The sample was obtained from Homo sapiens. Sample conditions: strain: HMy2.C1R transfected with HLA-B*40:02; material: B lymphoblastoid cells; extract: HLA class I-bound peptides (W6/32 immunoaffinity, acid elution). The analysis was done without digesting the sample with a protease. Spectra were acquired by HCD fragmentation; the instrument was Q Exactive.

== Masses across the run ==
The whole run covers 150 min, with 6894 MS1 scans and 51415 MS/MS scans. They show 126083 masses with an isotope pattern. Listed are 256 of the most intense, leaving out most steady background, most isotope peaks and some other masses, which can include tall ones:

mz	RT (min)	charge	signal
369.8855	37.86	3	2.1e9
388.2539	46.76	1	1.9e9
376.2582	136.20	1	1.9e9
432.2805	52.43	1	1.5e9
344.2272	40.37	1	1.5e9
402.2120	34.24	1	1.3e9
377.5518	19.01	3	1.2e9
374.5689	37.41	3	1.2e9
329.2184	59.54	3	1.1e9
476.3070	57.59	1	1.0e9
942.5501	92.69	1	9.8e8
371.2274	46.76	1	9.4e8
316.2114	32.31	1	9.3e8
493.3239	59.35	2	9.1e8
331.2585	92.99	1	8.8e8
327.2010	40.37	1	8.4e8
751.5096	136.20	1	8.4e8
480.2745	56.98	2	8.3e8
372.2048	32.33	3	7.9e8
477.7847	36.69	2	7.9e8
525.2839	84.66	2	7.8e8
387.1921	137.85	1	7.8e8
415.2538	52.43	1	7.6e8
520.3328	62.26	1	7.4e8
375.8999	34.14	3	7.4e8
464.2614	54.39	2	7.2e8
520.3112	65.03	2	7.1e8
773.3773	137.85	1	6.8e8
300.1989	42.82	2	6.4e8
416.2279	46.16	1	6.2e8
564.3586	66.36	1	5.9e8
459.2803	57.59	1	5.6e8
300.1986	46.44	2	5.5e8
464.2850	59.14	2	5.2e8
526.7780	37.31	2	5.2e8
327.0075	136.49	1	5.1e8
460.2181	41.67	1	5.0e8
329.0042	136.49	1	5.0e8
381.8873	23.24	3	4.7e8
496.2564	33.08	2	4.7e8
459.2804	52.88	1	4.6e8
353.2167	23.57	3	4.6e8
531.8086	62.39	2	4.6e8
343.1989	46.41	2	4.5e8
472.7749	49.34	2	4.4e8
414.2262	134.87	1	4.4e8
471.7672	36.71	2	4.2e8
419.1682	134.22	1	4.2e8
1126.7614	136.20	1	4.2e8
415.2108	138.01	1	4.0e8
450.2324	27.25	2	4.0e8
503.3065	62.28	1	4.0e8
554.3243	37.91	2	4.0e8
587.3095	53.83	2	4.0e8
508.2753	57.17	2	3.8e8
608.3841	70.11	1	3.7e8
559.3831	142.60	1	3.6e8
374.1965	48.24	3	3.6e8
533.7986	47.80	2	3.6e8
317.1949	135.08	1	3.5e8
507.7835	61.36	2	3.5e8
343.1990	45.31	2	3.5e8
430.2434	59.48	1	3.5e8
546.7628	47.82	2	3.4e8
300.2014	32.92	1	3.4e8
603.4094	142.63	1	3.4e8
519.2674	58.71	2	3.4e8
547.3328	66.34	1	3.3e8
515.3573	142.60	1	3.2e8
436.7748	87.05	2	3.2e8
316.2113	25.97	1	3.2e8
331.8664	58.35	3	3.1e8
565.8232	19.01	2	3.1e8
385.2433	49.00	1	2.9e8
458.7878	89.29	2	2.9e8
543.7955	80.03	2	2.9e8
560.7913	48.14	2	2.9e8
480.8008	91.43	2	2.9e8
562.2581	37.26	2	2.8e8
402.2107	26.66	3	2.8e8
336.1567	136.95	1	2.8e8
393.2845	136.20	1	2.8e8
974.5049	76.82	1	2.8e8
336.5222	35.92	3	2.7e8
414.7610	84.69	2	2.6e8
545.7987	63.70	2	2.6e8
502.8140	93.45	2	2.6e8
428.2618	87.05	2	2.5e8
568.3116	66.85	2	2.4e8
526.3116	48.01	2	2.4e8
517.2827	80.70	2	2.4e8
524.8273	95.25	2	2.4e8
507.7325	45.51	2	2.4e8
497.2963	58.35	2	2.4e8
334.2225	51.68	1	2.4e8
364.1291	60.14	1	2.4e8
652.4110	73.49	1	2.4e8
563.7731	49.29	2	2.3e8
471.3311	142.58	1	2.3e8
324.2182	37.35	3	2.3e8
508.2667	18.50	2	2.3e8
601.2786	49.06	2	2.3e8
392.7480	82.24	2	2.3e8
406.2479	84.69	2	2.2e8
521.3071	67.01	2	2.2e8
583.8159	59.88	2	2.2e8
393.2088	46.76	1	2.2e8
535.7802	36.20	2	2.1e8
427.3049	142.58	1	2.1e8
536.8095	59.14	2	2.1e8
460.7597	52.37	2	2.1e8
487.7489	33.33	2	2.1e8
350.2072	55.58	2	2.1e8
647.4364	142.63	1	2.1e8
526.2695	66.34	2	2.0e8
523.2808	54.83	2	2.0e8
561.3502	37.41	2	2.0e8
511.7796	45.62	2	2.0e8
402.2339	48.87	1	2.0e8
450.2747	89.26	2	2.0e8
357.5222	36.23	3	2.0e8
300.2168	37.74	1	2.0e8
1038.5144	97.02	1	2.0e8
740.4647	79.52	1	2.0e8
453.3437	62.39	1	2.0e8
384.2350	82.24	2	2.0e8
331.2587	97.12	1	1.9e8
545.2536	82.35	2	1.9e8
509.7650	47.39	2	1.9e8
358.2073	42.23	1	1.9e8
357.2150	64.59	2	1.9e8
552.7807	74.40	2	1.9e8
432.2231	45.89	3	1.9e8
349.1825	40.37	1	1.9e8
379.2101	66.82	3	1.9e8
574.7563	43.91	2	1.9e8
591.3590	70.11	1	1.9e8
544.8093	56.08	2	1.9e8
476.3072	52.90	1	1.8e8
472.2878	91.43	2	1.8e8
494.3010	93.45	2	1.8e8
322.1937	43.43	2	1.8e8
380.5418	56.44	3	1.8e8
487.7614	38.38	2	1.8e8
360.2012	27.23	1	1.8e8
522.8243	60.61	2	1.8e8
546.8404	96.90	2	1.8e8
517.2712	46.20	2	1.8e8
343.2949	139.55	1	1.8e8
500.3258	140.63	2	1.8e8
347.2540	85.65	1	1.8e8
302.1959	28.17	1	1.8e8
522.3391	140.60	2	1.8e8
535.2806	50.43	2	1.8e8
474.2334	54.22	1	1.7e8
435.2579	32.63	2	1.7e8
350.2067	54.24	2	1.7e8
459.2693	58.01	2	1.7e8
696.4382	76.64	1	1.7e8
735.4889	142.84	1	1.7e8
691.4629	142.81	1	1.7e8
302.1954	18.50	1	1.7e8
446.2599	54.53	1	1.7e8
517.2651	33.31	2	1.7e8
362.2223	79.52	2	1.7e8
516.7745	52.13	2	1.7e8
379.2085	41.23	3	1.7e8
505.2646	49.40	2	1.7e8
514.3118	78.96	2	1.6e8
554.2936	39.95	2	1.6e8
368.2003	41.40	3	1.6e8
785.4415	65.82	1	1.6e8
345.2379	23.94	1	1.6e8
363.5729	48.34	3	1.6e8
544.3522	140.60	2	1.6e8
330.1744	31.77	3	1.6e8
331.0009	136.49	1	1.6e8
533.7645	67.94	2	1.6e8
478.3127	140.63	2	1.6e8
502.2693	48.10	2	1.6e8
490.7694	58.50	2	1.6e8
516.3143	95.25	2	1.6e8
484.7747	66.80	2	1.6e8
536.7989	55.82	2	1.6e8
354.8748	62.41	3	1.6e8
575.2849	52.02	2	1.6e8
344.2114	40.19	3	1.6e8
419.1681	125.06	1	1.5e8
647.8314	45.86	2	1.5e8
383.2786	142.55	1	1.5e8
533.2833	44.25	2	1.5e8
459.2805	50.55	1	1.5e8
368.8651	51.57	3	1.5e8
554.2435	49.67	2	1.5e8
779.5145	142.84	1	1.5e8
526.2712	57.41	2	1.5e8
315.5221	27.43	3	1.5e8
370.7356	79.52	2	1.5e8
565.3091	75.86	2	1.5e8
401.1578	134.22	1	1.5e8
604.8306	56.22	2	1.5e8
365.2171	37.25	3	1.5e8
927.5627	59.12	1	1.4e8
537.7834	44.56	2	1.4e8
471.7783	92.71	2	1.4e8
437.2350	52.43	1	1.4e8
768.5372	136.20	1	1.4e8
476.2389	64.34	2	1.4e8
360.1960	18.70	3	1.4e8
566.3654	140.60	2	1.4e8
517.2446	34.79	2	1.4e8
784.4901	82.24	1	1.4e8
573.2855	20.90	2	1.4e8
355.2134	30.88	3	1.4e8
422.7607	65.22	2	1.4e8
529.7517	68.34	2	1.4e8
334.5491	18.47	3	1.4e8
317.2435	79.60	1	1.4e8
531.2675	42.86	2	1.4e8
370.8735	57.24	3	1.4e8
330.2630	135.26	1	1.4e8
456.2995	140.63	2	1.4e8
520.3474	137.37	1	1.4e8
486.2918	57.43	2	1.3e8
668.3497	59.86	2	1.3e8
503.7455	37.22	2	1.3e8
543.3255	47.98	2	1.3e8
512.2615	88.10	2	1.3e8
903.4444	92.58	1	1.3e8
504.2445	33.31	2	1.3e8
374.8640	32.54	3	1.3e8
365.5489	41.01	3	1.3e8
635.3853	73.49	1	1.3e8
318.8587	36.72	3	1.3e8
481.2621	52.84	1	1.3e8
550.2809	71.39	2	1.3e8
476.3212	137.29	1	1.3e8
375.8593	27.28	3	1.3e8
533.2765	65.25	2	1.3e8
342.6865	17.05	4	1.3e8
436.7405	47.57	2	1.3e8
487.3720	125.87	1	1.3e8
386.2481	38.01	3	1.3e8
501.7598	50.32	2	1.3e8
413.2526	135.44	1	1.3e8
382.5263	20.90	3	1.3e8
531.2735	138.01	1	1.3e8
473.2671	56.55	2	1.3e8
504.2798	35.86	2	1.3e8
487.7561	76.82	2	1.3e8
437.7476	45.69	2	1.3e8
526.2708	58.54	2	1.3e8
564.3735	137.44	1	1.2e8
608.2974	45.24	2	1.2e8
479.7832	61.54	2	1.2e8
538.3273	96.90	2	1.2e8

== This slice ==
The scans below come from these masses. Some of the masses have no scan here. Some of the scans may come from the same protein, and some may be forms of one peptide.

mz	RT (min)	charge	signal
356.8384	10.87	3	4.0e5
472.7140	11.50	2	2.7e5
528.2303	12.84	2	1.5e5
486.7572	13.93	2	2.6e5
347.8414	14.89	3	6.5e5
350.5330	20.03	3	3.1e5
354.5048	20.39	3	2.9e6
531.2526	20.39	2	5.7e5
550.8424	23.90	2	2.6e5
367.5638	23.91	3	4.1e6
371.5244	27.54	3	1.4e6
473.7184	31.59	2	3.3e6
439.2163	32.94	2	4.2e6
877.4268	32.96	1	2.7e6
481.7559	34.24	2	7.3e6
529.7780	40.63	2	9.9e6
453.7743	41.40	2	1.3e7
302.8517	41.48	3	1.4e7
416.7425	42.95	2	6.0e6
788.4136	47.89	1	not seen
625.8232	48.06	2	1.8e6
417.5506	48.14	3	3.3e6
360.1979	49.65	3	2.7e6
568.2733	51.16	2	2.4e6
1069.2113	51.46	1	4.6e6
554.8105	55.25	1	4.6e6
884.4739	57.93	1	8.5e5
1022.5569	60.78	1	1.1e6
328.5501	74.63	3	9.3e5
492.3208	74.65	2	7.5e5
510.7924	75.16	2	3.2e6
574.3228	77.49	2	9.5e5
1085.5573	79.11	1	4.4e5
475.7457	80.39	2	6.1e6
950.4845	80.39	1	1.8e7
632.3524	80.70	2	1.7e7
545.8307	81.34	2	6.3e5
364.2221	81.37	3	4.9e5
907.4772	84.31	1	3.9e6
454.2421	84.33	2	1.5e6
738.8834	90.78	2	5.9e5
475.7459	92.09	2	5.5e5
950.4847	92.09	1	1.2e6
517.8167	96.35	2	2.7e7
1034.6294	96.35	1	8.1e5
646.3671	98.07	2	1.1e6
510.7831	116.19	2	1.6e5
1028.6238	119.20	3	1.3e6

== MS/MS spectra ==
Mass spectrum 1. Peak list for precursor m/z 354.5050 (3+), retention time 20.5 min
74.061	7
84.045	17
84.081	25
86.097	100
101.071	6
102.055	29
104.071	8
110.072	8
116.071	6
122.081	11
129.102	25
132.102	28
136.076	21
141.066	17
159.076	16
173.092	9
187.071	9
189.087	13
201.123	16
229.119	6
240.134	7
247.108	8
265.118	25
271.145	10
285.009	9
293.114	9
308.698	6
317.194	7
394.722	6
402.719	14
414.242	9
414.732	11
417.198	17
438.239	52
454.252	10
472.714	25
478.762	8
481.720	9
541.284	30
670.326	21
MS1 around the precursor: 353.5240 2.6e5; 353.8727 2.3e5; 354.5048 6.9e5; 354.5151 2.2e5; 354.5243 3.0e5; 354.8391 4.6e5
Sequence: VEYESHRAA [confident, 99%]
From: RNA-binding protein 47 (RBM47, A0AV96) (or a close relative)
Matched peaks:
mz,ion
84.045,E-H2O immonium
102.055,E immonium
110.072,H immonium
136.076,Y immonium
201.123,a2
229.119,b2
271.145,y5^2
317.194,y3
417.198,y7^2
454.252,y4
472.714,y8-H2O^2
481.720,y8^2
541.284,y5
670.326,y6

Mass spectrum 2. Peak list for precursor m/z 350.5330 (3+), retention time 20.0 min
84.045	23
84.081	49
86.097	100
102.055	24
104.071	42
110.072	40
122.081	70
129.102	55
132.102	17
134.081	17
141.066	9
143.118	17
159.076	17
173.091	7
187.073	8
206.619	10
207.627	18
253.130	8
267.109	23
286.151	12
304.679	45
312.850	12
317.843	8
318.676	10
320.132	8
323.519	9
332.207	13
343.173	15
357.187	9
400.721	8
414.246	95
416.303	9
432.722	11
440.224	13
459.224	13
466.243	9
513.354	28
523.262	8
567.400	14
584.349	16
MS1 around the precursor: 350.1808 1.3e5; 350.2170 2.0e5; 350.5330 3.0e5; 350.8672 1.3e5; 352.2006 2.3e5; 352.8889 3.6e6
Sequence: HEAKGLPRAA [fairly confident, 90%]
From: RAS protein activator like-3 (RASAL3, Q86YV0)
Matched peaks:
mz,ion
84.045,E-H2O immonium
84.081,K-NH3 immonium
86.097,L/I immonium
102.055,E immonium
110.072,H immonium
207.627,y4^2
253.130,b5-H2O^2
267.109,b2
318.676,b6^2
320.132,b3-H2O
414.246,y4
466.243,b4
523.262,b5
584.349,y6

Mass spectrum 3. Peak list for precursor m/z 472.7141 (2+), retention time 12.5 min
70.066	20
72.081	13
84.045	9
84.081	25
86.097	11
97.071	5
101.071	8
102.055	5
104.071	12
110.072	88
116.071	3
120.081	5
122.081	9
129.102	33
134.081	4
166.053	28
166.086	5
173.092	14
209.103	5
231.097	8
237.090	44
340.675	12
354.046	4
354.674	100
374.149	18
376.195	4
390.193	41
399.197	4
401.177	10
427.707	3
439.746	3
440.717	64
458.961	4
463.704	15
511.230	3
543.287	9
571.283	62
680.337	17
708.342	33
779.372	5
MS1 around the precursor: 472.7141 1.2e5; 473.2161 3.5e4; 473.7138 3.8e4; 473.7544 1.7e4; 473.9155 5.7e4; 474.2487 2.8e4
Sequence: REDAVHAM(+15.99) [fairly confident, 90%]
From: RNA-binding protein 47 (RBM47, A0AV96)
Matched peaks:
mz,ion
72.081,V immonium
84.045,E-H2O immonium
102.055,E immonium
110.072,H immonium
166.053,y1
173.092,y2-CH4SO
209.103,internal HA
237.090,y2
354.674,b6^2
374.149,y3
390.193,b7^2
401.177,b3
440.717,parent-CH4SO^2
543.287,a5
571.283,b5
708.342,b6
779.372,b7

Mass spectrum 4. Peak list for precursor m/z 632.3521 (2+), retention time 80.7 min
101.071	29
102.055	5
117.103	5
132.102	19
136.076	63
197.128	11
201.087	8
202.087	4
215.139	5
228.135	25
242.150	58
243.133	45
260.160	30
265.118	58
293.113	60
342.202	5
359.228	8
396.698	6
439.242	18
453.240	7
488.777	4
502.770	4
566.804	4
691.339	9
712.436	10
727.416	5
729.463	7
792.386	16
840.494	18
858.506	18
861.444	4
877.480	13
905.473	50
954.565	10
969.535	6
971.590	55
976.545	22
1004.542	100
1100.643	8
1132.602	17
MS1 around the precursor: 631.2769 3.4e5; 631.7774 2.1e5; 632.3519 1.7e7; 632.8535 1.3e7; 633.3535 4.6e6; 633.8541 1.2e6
Sequence: YEIERTIVQL [confident, 99%]
From: Pre-mRNA-splicing factor SPF27 (BCAS2, O75934)
Matched peaks:
mz,ion
101.071,Q immonium
102.055,E immonium
132.102,y1
136.076,Y immonium
197.128,internal TI-H2O
215.139,internal TI
228.135,internal VQ
242.150,y2-H2O
243.133,y2-NH3
260.160,y2
265.118,a2
293.113,b2
342.202,y3-NH3
359.228,y3
396.698,b6^2
453.240,b7^2
502.770,b8^2
566.804,b9^2
691.339,b5
712.436,y6-NH3
729.463,y6
792.386,b6
840.494,y7-H2O
858.506,y7
877.480,a7
905.473,b7
954.565,y8-NH3
971.590,y8
976.545,a8
1004.542,b8
1132.602,b9

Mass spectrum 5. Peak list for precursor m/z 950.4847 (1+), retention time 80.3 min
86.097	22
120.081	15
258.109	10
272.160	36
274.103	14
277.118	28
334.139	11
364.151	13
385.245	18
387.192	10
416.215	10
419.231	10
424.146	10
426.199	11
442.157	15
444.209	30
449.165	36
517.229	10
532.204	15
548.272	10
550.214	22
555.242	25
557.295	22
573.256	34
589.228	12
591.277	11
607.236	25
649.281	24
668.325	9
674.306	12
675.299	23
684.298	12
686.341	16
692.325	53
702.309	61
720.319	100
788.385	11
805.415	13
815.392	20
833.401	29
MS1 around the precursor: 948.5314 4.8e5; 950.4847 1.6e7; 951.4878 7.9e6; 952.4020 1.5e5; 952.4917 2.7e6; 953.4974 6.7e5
Sequence: FEGDTGLIV [confident, 99%]
From: Transcription elongation factor SPT5 (SUPT5H, O00267)
Matched peaks:
mz,ion
86.097,L/I immonium
120.081,F immonium
272.160,internal TGL
274.103,internal GDT
277.118,b2
334.139,b3
385.245,internal TGLI
449.165,b4
532.204,b5-H2O
550.214,b5
589.228,b6-H2O
607.236,b6
692.325,a7
702.309,b7-H2O
720.319,b7
815.392,b8-H2O
833.401,b8

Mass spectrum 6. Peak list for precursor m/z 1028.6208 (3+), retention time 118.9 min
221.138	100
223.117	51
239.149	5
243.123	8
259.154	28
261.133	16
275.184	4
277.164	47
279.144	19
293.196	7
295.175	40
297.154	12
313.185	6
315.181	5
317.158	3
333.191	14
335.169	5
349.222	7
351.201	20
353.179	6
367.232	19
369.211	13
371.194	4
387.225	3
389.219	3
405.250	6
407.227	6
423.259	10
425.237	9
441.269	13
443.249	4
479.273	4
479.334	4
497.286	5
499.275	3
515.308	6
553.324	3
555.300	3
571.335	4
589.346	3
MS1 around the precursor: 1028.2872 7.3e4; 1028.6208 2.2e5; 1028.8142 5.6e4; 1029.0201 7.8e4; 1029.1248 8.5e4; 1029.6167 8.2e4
Sequence: unassigned

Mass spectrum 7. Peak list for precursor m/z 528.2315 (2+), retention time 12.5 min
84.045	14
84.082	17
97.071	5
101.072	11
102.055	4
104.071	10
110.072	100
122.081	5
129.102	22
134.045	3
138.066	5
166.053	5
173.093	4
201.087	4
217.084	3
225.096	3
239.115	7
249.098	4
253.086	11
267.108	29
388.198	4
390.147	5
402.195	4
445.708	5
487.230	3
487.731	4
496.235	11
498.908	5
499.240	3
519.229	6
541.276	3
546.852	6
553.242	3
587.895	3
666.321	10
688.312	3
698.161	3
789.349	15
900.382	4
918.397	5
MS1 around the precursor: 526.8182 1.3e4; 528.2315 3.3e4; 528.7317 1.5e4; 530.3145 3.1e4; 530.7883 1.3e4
Sequence: HETGQLHSM(+15.99) [confident, 99%]
From: Pre-mRNA-processing factor 40 homolog B (PRPF40B, Q6NWY9)
Matched peaks:
mz,ion
84.045,E-H2O immonium
101.072,Q immonium
102.055,E immonium
110.072,H immonium
166.053,y1
225.096,internal HS
239.115,a2
249.098,b2-H2O
253.086,y2
267.108,b2
390.147,y3
402.195,b7^2
445.708,b8^2
496.235,parent-CH4SO^2
519.229,parent-H2O^2
553.242,b5
666.321,b6
688.312,y6
789.349,y7
900.382,y8-H2O
918.397,y8

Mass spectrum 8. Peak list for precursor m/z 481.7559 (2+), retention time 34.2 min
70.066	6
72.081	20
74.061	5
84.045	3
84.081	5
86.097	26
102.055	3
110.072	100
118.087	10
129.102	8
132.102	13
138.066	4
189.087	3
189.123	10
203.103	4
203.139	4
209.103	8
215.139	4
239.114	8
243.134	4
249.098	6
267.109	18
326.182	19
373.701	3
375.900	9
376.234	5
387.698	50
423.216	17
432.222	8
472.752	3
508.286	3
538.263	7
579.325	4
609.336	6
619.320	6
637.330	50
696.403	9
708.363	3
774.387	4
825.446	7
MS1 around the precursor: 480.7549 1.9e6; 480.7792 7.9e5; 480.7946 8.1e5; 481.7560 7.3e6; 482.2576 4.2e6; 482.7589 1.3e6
Sequence: HEGTLVHAV [confident, 99%]
From: Stalled ribosome sensor GCN1 (GCN1, Q92616)
Matched peaks:
mz,ion
72.081,V immonium
74.061,T immonium
84.045,E-H2O immonium
86.097,L/I immonium
102.055,E immonium
110.072,H immonium
118.087,y1
189.123,y2
209.103,internal HA
215.139,internal TL
239.114,a2
249.098,b2-H2O
267.109,b2
326.182,y3
387.698,b7^2
423.216,b8^2
472.752,parent-H2O^2
538.263,b5
609.336,a6
619.320,b6-H2O
637.330,b6
696.403,y7
774.387,b7
825.446,y8

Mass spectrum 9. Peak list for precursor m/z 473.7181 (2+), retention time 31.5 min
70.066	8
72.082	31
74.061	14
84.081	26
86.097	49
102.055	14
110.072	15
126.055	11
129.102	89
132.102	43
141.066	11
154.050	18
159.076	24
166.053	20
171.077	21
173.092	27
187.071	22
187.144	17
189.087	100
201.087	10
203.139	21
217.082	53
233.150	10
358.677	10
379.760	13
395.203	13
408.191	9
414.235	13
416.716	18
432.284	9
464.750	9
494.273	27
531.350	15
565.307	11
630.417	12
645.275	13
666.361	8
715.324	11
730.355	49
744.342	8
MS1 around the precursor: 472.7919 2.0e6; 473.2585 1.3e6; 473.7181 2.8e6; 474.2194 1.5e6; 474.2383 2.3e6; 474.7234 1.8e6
Sequence: SEGSIHVAM(+15.99) [fairly confident, 90%]
From: RAS protein activator like-3 (RASAL3, Q86YV0)
Matched peaks:
mz,ion
72.082,V immonium
86.097,L/I immonium
102.055,E immonium
110.072,H immonium
166.053,y1
173.092,y2-CH4SO
189.087,a2
217.082,b2
395.203,internal GSIH
666.361,y7-CH4SO
730.355,y7

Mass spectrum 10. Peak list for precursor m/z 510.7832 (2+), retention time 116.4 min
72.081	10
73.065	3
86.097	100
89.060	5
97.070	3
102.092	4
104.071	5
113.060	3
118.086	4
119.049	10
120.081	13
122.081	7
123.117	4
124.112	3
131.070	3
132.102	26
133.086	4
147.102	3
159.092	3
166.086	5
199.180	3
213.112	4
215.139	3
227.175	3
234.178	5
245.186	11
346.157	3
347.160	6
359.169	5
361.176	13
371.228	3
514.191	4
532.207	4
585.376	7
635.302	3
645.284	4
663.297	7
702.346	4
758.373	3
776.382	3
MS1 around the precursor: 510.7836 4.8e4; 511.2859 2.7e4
Sequence: YLQEEILI [leaning, 65%]; alternatively GSFIEEIII [doubtful, 10%]; alternatively LEGDTFLLL [doubtful, 5%]
The evidence is split between these peptides.
Matched peaks (top candidate):
mz,ion
86.097,L/I immonium
132.102,y1
227.175,y2-H2O
245.186,y2
635.302,a5
645.284,b5-H2O
663.297,b5
758.373,b6-H2O
776.382,b6

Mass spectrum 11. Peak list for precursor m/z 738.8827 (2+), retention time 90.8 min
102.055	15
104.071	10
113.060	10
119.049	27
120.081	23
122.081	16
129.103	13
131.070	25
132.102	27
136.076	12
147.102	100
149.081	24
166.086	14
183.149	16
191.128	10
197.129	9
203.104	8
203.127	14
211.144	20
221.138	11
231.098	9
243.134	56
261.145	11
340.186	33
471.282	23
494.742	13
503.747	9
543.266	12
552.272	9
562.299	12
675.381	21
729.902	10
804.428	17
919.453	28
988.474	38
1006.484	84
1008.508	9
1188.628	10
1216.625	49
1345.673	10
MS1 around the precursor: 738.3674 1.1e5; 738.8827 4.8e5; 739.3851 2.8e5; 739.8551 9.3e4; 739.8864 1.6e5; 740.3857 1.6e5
Sequence: RELYLEDSPLEL [confident, 99%]
From: Nuclear pore membrane glycoprotein 210 (NUP210, Q8TEM1)
Matched peaks:
mz,ion
102.055,E immonium
132.102,y1
136.076,Y immonium
183.149,internal PL-CO
211.144,internal PL
243.134,y2-H2O
261.145,y2
340.186,internal PLE
471.282,y4
494.742,b8-H2O^2
503.747,b8^2
543.266,b9-H2O^2
552.272,b9^2
562.299,b4
675.381,b5
804.428,b6
919.453,b7
988.474,b8-H2O
1006.484,b8
1188.628,a10
1216.625,b10
1345.673,b11

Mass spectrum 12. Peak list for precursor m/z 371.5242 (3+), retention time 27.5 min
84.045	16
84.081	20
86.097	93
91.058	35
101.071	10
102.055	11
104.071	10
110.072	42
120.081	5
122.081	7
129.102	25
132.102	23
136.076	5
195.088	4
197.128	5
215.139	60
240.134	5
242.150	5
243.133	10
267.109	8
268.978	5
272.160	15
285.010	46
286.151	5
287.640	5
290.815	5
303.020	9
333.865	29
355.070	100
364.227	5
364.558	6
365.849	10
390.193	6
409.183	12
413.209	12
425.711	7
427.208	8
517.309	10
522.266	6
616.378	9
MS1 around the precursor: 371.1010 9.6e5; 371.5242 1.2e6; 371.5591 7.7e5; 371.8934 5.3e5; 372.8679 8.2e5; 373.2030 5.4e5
Sequence: HEAAIHGHQL [confident, 99%]
From: Ankyrin repeat and SOCS box protein 9 (ASB9, Q96DX5)
Matched peaks:
mz,ion
84.045,E-H2O immonium
86.097,L/I immonium
101.071,Q immonium
102.055,E immonium
110.072,H immonium
132.102,y1
242.150,y2-H2O
243.133,y2-NH3
267.109,b2
287.640,y5-NH3^2
365.849,parent-NH3^3
409.183,b4
427.208,b8^2
522.266,b5

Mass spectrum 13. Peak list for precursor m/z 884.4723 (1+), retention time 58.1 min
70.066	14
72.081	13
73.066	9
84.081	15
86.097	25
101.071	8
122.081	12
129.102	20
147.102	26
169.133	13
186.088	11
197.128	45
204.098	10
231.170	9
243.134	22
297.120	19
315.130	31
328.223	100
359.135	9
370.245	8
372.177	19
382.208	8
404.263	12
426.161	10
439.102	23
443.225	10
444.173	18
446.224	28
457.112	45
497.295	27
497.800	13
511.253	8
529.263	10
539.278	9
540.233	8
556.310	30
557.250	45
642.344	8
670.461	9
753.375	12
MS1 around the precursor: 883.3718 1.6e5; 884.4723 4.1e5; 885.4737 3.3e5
Sequence: IEEGQPVL [confident, 98%]
From: RAS protein activator like-3 (RASAL3, Q86YV0)
Matched peaks:
mz,ion
70.066,P immonium
72.081,V immonium
86.097,L/I immonium
101.071,Q immonium
231.170,y2
243.134,b2
297.120,internal EGQ-H2O
315.130,internal EGQ
328.223,y3
372.177,b3
382.208,internal GQPV
444.173,internal EEGQ
529.263,a5
540.233,b5-NH3
557.250,b5
642.344,y6
753.375,b7

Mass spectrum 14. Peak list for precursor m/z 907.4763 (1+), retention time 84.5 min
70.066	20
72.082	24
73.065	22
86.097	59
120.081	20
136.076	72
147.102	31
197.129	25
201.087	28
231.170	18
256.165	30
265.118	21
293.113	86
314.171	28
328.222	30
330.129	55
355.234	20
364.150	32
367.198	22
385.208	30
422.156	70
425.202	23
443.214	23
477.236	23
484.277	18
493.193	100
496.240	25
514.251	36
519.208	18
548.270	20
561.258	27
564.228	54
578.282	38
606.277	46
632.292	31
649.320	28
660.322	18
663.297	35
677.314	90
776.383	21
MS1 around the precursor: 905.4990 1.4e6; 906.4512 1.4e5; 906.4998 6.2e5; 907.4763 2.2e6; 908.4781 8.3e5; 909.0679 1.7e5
Sequence: YEEALAVL [confident, 99%]
From: Vacuolar protein sorting-associated protein 18 homolog (VPS18, Q9P253)
Matched peaks:
mz,ion
72.082,V immonium
86.097,L/I immonium
136.076,Y immonium
201.087,internal EA
231.170,y2
256.165,internal ALA
265.118,a2
293.113,b2
314.171,internal EAL
330.129,internal EEA
355.234,internal ALAV
385.208,internal EALA
422.156,b3
443.214,internal EEAL
493.193,b4
578.282,a5
606.277,b5
649.320,a6
677.314,b6
776.383,b7

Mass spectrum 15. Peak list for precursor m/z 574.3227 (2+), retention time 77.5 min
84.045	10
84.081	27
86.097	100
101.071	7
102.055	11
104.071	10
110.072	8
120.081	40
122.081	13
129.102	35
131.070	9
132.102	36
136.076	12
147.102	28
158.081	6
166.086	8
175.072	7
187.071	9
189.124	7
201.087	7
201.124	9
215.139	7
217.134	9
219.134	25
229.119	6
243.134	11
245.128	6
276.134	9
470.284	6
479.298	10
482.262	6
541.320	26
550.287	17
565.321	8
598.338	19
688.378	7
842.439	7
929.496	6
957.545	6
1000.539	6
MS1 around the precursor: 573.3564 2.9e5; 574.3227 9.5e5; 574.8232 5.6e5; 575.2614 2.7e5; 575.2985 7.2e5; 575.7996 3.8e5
Sequence: KELVQPFSSL [fairly confident, 90%]
From: Dipeptidyl peptidase 9 (DPP9, Q86TI2)
Matched peaks:
mz,ion
84.045,E-H2O immonium
84.081,K-NH3 immonium
86.097,L/I immonium
101.071,Q immonium
102.055,E immonium
120.081,F immonium
132.102,y1
175.072,internal SS
201.124,y2-H2O
215.139,internal EL-CO
217.134,internal PF-CO
219.134,y2
243.134,internal EL
245.128,internal PF
550.287,y5
565.321,parent-H2O^2
929.496,b8

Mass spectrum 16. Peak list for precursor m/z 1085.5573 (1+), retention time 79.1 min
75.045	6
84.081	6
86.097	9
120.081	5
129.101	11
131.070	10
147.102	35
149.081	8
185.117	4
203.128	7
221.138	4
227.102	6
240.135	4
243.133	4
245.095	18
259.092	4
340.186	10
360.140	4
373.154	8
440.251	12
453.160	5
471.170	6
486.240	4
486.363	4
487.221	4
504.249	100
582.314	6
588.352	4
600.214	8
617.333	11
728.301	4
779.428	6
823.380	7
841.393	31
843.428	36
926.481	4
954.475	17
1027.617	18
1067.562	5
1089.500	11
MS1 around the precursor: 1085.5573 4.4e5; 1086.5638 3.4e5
Sequence: IEPELPM(+15.99)QL [confident, 99%]
From: Nuclear pore membrane glycoprotein 210 (NUP210, Q8TEM1)
Matched peaks:
mz,ion
86.097,L/I immonium
227.102,internal EP
243.133,b2
245.095,internal PM(+15.99)
340.186,b3
373.154,internal PM(+15.99)Q
440.251,y4-CH4SO
486.240,y4-H2O
487.221,y4-NH3
504.249,y4
582.314,b5
617.333,y5
779.428,y7-CH4SO
843.428,y7

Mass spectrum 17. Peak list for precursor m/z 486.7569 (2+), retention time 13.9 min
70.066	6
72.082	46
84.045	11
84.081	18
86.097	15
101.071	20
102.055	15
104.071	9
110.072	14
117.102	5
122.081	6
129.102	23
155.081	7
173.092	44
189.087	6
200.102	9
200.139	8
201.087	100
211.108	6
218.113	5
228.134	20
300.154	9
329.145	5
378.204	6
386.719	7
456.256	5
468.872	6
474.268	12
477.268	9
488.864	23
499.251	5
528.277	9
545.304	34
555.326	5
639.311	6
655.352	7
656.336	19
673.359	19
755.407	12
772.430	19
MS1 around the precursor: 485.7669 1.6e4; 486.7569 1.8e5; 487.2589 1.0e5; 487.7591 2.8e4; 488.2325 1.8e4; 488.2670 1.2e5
Sequence: AEVQAKQQA [fairly confident, 90%]
From: Adapter SH3BGRL (SH3BGRL, O75368)
Matched peaks:
mz,ion
72.082,V immonium
84.045,E-H2O immonium
84.081,K-NH3 immonium
101.071,Q immonium
102.055,E immonium
173.092,a2
200.102,y2-H2O
200.139,internal AK
201.087,b2
218.113,y2
228.134,internal VQ
300.154,b3
329.145,y3-NH3
378.204,b7^2
386.719,y7^2
456.256,y4-H2O
474.268,y4
499.251,b5
528.277,y5-NH3
545.304,y5
656.336,y6-NH3
673.359,y6
755.407,b7
772.430,y7

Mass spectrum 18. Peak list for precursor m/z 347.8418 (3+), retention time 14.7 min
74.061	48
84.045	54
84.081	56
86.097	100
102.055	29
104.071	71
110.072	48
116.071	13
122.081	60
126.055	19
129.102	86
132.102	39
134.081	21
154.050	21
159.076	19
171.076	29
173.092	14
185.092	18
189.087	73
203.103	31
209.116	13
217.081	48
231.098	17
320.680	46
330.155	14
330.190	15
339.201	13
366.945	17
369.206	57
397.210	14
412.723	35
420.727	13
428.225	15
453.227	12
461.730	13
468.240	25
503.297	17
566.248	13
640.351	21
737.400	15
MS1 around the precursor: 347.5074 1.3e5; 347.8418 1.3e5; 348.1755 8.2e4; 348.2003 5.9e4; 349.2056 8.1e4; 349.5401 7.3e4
Sequence: SENAHQRSI [fairly confident, 85%]
From: Fibrous sheath-interacting protein 2 (FSIP2, Q5CZC0)
Matched peaks:
mz,ion
84.045,E-H2O immonium
86.097,L/I immonium
102.055,E immonium
110.072,H immonium
132.102,y1
189.087,a2
217.081,b2
320.680,y5^2
503.297,y4
640.351,y5

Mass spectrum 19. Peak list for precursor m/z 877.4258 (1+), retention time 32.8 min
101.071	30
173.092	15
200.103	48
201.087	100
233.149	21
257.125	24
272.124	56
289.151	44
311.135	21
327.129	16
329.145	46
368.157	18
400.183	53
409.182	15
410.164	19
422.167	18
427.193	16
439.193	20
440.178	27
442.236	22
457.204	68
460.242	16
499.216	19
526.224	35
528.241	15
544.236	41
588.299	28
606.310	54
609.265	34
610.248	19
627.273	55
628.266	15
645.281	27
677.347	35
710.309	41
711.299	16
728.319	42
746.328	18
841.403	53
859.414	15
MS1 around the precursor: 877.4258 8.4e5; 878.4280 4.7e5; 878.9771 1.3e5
Sequence: AEAQGSTTL [confident, 99%]
From: Nuclear pore membrane glycoprotein 210 (NUP210, Q8TEM1)
Matched peaks:
mz,ion
101.071,Q immonium
173.092,a2
200.103,internal AQ
201.087,b2
233.149,y2
257.125,internal AQG
272.124,b3
311.135,internal EAQ-H2O
329.145,internal EAQ
400.183,b4
439.193,b5-H2O
440.178,b5-NH3
457.204,b5
460.242,y5-H2O
526.224,b6-H2O
544.236,b6
588.299,y6-H2O
606.310,y6
627.273,b7-H2O
645.281,b7
677.347,y7
728.319,b8-H2O
746.328,b8
859.414,parent-H2O

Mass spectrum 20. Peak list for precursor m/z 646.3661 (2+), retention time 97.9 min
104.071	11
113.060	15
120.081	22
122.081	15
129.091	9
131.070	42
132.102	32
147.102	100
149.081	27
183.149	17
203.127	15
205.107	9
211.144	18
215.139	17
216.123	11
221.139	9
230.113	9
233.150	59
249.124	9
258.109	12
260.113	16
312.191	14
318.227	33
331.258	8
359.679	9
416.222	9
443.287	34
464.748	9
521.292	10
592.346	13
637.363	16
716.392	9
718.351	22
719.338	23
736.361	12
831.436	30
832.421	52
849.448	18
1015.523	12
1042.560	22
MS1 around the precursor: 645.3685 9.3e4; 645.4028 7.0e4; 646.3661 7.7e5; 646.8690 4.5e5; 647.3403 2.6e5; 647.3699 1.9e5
Sequence: QEVEIHIPITL [confident, 99%]
From: Nuclear pore membrane glycoprotein 210 (NUP210, Q8TEM1)
Matched peaks:
mz,ion
132.102,y1
183.149,internal IP-CO
211.144,internal IP
215.139,y2-H2O
230.113,a2
233.150,y2
258.109,b2
312.191,internal PIT
359.679,b6-H2O^2
416.222,b7-H2O^2
443.287,y4
464.748,b8-H2O^2
521.292,b9-H2O^2
637.363,parent-H2O^2
718.351,b6-H2O
719.338,b6-NH3
736.361,b6
831.436,b7-H2O
832.421,b7-NH3
849.448,b7
1042.560,b9-NH3

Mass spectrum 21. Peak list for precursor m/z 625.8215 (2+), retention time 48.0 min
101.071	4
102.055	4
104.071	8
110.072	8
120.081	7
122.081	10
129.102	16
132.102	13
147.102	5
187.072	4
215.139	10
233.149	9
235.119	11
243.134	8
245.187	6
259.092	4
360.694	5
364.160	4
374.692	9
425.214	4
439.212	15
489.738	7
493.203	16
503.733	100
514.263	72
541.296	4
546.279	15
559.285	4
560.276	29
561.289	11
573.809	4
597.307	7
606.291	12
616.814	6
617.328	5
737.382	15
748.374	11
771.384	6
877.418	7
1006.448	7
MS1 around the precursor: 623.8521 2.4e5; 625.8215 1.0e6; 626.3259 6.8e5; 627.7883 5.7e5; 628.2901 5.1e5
Sequence: LERDPHEEIL [confident, 99%]
From: Centrin-3 (CETN3, O15182)
Matched peaks:
mz,ion
102.055,E immonium
110.072,H immonium
132.102,y1
215.139,a2
235.119,internal PH
243.134,b2
245.187,y2
259.092,internal EE
364.160,internal PHE
374.692,b6^2
439.212,b7^2
493.203,internal PHEE
503.733,b8^2
514.263,b4
560.276,b9^2
606.291,internal PHEEI
616.814,parent-H2O^2
737.382,y6
748.374,b6
877.418,b7

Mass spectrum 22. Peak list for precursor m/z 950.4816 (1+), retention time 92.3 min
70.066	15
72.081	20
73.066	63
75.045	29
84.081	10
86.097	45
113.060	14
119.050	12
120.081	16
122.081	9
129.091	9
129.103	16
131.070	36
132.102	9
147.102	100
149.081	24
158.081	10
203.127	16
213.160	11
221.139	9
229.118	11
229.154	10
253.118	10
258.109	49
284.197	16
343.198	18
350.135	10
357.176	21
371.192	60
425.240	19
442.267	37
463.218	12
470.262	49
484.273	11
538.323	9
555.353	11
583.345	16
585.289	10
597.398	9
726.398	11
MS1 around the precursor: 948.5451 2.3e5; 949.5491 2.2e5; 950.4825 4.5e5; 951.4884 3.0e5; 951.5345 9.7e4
Sequence: GEALVLDSF [confident, 99%]
From: Bridge-like lipid transfer protein family member 2 (BLTP2, Q14667)
Matched peaks:
mz,ion
72.081,V immonium
86.097,L/I immonium
120.081,F immonium
253.118,y2
258.109,b3
284.197,internal ALV
343.198,a4
350.135,y3-H2O
371.192,b4
442.267,a5
463.218,y4-H2O
470.262,b5
555.353,a6
583.345,b6

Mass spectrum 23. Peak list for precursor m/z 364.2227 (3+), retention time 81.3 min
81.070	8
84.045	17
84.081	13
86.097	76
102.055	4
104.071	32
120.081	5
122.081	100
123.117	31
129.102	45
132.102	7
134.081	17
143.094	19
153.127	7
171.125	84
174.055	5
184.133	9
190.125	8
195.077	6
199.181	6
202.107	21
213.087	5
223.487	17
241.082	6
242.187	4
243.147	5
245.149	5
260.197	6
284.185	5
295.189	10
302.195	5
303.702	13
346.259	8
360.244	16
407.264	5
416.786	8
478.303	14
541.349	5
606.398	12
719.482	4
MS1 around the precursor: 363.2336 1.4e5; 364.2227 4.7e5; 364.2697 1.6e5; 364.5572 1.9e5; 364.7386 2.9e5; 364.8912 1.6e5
Sequence: EEILKAFKL [confident, 99%]
From: Centrin-3 (CETN3, O15182) (or a close relative)
Matched peaks:
mz,ion
84.045,E-H2O immonium
84.081,K-NH3 immonium
86.097,L/I immonium
102.055,a1
120.081,F immonium
132.102,y1
241.082,b2-H2O
242.187,y2-H2O
260.197,y2
295.189,y5-NH3^2
303.702,y5^2
360.244,y6^2
407.264,y3
416.786,y7^2
478.303,y4
606.398,y5
719.482,y6

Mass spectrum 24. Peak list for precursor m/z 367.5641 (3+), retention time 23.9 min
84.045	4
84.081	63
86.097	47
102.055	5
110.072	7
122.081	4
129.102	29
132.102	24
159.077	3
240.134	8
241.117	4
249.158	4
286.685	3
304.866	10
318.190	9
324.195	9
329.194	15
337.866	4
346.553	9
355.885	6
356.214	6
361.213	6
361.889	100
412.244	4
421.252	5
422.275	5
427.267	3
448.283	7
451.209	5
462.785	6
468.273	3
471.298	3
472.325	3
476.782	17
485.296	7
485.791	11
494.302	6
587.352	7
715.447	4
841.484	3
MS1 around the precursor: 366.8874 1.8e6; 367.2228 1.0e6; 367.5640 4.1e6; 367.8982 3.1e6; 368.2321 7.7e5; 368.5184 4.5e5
Sequence: KEKKDRLAL [confident, 99%]
From: Mitochondrial import inner membrane translocase subunit Tim29 (TIMM29, Q9BSF4)
Matched peaks:
mz,ion
84.045,E-H2O immonium
84.081,K-NH3 immonium
86.097,L/I immonium
102.055,E immonium
132.102,y1
240.134,b2-H2O
241.117,b2-NH3
249.158,b4-NH3^2
361.889,parent-NH3^3
422.275,y7^2
472.325,y4
476.782,b8-NH3^2
485.296,b8^2
587.352,y5
715.447,y6

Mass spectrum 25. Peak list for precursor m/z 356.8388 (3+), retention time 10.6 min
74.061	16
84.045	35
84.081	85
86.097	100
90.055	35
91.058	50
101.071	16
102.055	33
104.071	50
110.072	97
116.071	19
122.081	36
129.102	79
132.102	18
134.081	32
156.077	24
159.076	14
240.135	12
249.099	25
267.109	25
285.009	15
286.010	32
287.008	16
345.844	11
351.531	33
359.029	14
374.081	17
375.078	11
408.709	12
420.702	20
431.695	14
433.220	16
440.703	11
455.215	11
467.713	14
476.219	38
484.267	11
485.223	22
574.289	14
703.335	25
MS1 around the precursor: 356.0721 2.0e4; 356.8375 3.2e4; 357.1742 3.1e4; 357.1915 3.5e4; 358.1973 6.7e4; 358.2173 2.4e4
Sequence: VEHEQREAA [fairly confident, 90%]
From: Interferon regulatory factor 2-binding protein 2 (IRF2BP2, Q7Z5L9)
Matched peaks:
mz,ion
84.045,E-H2O immonium
90.055,y1
101.071,Q immonium
102.055,E immonium
110.072,H immonium
420.702,y7^2
476.219,y8-H2O^2
485.223,y8^2
574.289,y5
703.335,y6

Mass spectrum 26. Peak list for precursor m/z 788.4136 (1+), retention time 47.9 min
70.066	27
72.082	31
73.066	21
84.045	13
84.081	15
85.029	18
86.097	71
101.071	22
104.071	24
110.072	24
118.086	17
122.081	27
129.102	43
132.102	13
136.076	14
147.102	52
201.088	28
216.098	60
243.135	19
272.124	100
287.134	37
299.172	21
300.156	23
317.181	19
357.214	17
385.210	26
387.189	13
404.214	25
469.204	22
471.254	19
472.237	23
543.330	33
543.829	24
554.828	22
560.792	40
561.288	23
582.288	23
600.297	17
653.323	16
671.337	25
Sequence: AEALSQAV [confident, 99%]
From: Stalled ribosome sensor GCN1 (GCN1, Q92616)
Matched peaks:
mz,ion
72.082,V immonium
84.045,E-H2O immonium
86.097,L/I immonium
101.071,Q immonium
118.086,y1
201.088,b2
272.124,b3
287.134,internal SQA
299.172,y3-H2O
317.181,y3
357.214,a4
385.210,b4
387.189,y4-NH3
404.214,y4
472.237,b5
582.288,b6-H2O
600.297,b6
653.323,b7-H2O
671.337,b7

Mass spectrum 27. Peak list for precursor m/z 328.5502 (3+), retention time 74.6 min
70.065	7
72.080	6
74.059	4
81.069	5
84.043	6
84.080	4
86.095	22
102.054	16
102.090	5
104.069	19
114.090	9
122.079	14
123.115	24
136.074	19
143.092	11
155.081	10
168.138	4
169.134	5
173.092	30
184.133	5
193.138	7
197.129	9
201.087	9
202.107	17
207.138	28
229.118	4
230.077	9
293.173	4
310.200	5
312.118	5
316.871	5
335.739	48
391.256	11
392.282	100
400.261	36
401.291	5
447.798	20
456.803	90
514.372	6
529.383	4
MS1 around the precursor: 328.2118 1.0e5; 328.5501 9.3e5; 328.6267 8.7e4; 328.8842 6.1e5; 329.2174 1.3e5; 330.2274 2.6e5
Sequence: AELRLLRL [fairly confident, 85%]; alternatively AELRILRL [doubtful, 10%]
The sequence fits with Ile and with Leu.
From: Transforming growth factor beta-1 proprotein (TGFB1, P01137) (or a close relative)
Matched peaks (top candidate):
mz,ion
84.043,E-H2O immonium
86.095,L/I immonium
102.054,E immonium
114.090,y1-H2O
173.092,a2
201.087,b2
335.739,y5^2
392.282,y6^2
401.291,y3
447.798,y7-H2O^2
456.803,y7^2
514.372,y4

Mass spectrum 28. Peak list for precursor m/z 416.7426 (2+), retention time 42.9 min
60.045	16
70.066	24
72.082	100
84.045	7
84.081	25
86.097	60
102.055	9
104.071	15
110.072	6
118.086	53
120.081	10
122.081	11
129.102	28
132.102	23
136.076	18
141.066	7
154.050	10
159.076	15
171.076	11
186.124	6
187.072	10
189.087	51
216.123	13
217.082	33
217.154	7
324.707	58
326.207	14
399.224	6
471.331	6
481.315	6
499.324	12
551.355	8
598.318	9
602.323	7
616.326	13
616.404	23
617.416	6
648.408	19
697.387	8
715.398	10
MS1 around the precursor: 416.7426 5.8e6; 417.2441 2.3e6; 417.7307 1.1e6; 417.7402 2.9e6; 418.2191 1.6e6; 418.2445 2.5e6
Sequence: SEGKLTVV [fairly confident, 85%]
From: Stalled ribosome sensor GCN1 (GCN1, Q92616)
Matched peaks:
mz,ion
60.045,a1
72.082,V immonium
84.045,E-H2O immonium
84.081,K-NH3 immonium
86.097,L/I immonium
102.055,E immonium
118.086,y1
159.076,internal EG-CO
186.124,internal GK
187.072,internal EG
189.087,a2
217.082,b2
217.154,y2
598.318,b6-H2O
616.326,b6
616.404,y6
697.387,b7-H2O
715.398,b7

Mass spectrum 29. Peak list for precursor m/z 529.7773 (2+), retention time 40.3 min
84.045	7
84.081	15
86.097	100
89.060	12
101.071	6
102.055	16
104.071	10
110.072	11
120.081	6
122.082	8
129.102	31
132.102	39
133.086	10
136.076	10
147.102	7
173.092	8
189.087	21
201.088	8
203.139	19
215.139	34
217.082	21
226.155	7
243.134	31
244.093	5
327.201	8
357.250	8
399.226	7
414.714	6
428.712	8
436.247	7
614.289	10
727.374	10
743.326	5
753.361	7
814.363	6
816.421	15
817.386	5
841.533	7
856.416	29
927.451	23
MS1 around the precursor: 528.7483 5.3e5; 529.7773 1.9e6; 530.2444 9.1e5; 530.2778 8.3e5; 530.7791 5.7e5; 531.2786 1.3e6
Sequence: LEARQEEAL [confident, 99%]
From: Vacuolar protein sorting-associated protein 18 homolog (VPS18, Q9P253)
Matched peaks:
mz,ion
84.045,E-H2O immonium
86.097,L/I immonium
101.071,Q immonium
102.055,E immonium
132.102,y1
173.092,internal EA-CO
201.088,internal EA
203.139,y2
215.139,a2
243.134,b2
428.712,b7^2
727.374,b6
816.421,y7
856.416,b7
927.451,b8

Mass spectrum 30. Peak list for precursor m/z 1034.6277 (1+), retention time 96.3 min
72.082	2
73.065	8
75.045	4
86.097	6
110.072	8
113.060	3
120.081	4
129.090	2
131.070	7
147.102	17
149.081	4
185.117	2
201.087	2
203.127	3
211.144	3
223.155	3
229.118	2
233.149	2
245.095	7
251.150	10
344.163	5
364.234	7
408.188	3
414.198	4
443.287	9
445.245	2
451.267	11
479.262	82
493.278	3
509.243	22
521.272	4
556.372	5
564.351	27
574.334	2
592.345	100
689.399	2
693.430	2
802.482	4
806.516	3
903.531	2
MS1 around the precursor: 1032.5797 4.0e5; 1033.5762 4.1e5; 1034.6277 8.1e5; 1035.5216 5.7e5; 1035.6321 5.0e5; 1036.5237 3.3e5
Against scan 20, the neutral mass is about 257.10 Da lighter. Shared peaks include that scan's y2 and y4. Moved by the same mass: scan 20's b6 to 479.262 (b4 here), b7 to 592.345 (b5 here).
Sequence: VEIHIPITL [confident, 99%]
From: Nuclear pore membrane glycoprotein 210 (NUP210, Q8TEM1)
Matched peaks:
mz,ion
72.082,V immonium
86.097,L/I immonium
110.072,H immonium
211.144,internal IP
223.155,internal IH-CO
229.118,b2
233.149,y2
251.150,internal IH
364.234,internal IHI
443.287,y4
451.267,a4
479.262,b4
493.278,internal EIHI
556.372,y5
564.351,a5
574.334,b5-H2O
592.345,b5
689.399,b6
693.430,y6
802.482,b7
806.516,y7
903.531,b8

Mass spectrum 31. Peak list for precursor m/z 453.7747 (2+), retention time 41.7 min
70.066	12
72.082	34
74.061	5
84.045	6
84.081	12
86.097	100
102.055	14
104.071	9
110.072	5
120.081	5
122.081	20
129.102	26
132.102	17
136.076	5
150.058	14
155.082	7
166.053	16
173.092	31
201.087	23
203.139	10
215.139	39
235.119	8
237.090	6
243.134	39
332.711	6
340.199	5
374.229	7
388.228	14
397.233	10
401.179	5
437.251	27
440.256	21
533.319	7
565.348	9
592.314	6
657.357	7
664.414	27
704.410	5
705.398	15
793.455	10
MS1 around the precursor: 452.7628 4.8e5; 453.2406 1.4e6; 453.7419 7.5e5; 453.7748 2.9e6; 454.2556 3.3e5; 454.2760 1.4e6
Sequence: LEVKPHAL [confident, 99%]
From: Ribosomal protein uL30-like (RPL7L1, Q6DKI1)
Matched peaks:
mz,ion
70.066,P immonium
72.082,V immonium
84.045,E-H2O immonium
84.081,K-NH3 immonium
86.097,L/I immonium
102.055,E immonium
110.072,H immonium
132.102,y1
203.139,y2
215.139,a2
235.119,internal PH
243.134,b2
332.711,y6^2
340.199,y3
388.228,b7^2
397.233,y7^2
437.251,y4
565.348,y5
664.414,y6
704.410,b6
793.455,y7

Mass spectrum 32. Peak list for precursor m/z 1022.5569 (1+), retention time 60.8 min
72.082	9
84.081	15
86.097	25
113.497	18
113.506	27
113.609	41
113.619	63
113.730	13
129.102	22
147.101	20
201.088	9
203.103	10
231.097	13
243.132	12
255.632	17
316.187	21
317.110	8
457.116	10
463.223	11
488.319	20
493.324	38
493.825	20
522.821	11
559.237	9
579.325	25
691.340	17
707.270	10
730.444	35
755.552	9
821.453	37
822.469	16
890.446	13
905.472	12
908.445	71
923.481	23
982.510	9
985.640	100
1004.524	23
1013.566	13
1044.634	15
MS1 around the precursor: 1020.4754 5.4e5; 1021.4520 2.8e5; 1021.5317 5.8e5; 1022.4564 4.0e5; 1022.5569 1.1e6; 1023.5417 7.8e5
Relative to scan 4, the neutral mass is about 241.14 Da lighter. Recurring here: scan 4's b5 and b7. Moved by the same mass: that scan's y6 to 488.319 (y4 here), y8 to 730.444 (y6 here).
Sequence: YEIERTIV [confident, 98%]
From: Pre-mRNA-splicing factor SPF27 (BCAS2, O75934)
Matched peaks:
mz,ion
72.082,V immonium
86.097,L/I immonium
488.319,y4
691.340,b5
730.444,y6
905.472,b7
1004.524,parent-H2O

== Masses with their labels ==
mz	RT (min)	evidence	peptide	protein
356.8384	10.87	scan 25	VEHEQREAA	IRF2BP2
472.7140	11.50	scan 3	REDAVHAM(+15.99)	RBM47
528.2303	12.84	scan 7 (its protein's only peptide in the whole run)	HETGQLHSM(+15.99)	PRPF40B (rests on one peptide)
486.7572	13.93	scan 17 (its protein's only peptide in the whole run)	AEVQAKQQA	SH3BGRL (rests on one peptide)
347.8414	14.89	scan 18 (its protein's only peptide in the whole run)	SENAHQRSI	FSIP2 (rests on one peptide)
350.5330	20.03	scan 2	HEAKGLPRAA	RASAL3
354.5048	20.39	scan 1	VEYESHRAA	RBM47 (or a close relative)
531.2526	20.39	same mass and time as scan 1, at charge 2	VEYESHRAA	RBM47 (or a close relative)
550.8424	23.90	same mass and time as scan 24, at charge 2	KEKKDRLAL	TIMM29
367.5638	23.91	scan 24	KEKKDRLAL	TIMM29
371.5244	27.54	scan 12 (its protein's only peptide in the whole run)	HEAAIHGHQL	ASB9 (rests on one peptide)
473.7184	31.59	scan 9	SEGSIHVAM(+15.99)	RASAL3
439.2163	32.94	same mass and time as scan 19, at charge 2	AEAQGSTTL	NUP210
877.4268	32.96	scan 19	AEAQGSTTL	NUP210
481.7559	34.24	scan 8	HEGTLVHAV	GCN1
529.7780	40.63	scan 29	LEARQEEAL	VPS18
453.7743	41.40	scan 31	LEVKPHAL	RPL7L1
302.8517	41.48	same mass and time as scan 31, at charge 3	LEVKPHAL	RPL7L1
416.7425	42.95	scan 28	SEGKLTVV	GCN1
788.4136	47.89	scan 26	AEALSQAV	GCN1
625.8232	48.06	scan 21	LERDPHEEIL	CETN3
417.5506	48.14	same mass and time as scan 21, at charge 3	LERDPHEEIL	CETN3
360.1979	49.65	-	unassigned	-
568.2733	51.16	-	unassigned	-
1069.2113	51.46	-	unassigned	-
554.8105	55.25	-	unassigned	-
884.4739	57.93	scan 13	IEEGQPVL	RASAL3
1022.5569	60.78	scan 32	YEIERTIV	BCAS2
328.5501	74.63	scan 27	AELRLLRL	TGFB1 (or a close relative)
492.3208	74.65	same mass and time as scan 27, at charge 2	AELRLLRL	TGFB1 (or a close relative)
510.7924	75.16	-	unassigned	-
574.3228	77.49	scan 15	KELVQPFSSL	DPP9
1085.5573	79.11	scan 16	IEPELPM(+15.99)QL	NUP210
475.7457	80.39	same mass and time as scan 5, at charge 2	FEGDTGLIV	SUPT5H
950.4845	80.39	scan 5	FEGDTGLIV	SUPT5H
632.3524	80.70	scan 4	YEIERTIVQL	BCAS2
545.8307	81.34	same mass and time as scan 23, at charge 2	EEILKAFKL	CETN3 (or a close relative)
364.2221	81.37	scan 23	EEILKAFKL	CETN3 (or a close relative)
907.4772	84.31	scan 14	YEEALAVL	VPS18
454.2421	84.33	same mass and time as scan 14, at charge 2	YEEALAVL	VPS18
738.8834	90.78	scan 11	RELYLEDSPLEL	NUP210
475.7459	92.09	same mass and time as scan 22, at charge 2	GEALVLDSF	BLTP2
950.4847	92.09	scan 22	GEALVLDSF	BLTP2
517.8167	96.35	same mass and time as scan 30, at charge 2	VEIHIPITL	NUP210
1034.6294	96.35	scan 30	VEIHIPITL	NUP210
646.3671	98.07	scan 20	QEVEIHIPITL	NUP210
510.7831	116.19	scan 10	YLQEEILI (uncertain)	-
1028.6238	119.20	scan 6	unassigned	-

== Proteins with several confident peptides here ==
- Scans 1 and 3: 2 peptides of RNA-binding protein 47 (RBM47, A0AV96). These scans cover residues 199-207 and 291-298 of its 593 residues. 1 of the peptides could also come from a close relative.
- Scans 2, 9 and 13: 3 peptides of RAS protein activator like-3 (RASAL3, Q86YV0). These scans cover residues 167-175, 311-320 and 736-743 of its 1011 residues.
- Scans 4 and 32: 2 peptides of Pre-mRNA-splicing factor SPF27 (BCAS2, O75934). These scans cover residues 193-202 of its 225 residues.
- Scans 8, 26 and 28: 3 peptides of Stalled ribosome sensor GCN1 (GCN1, Q92616). These scans cover residues 349-356, 399-407 and 1180-1187 of its 2671 residues.
- Scans 11, 16, 19, 20 and 30: 5 peptides of Nuclear pore membrane glycoprotein 210 (NUP210, Q8TEM1). These scans cover residues 126-137, 446-456, 612-620 and 819-827 of its 1887 residues.
- Scans 14 and 29: 2 peptides of Vacuolar protein sorting-associated protein 18 homolog (VPS18, Q9P253). These scans cover residues 461-469 and 579-586 of its 973 residues.
- Scans 21 and 23: 2 peptides of Centrin-3 (CETN3, O15182). These scans cover residues 95-109 of its 167 residues. 1 of the peptides could also come from a close relative.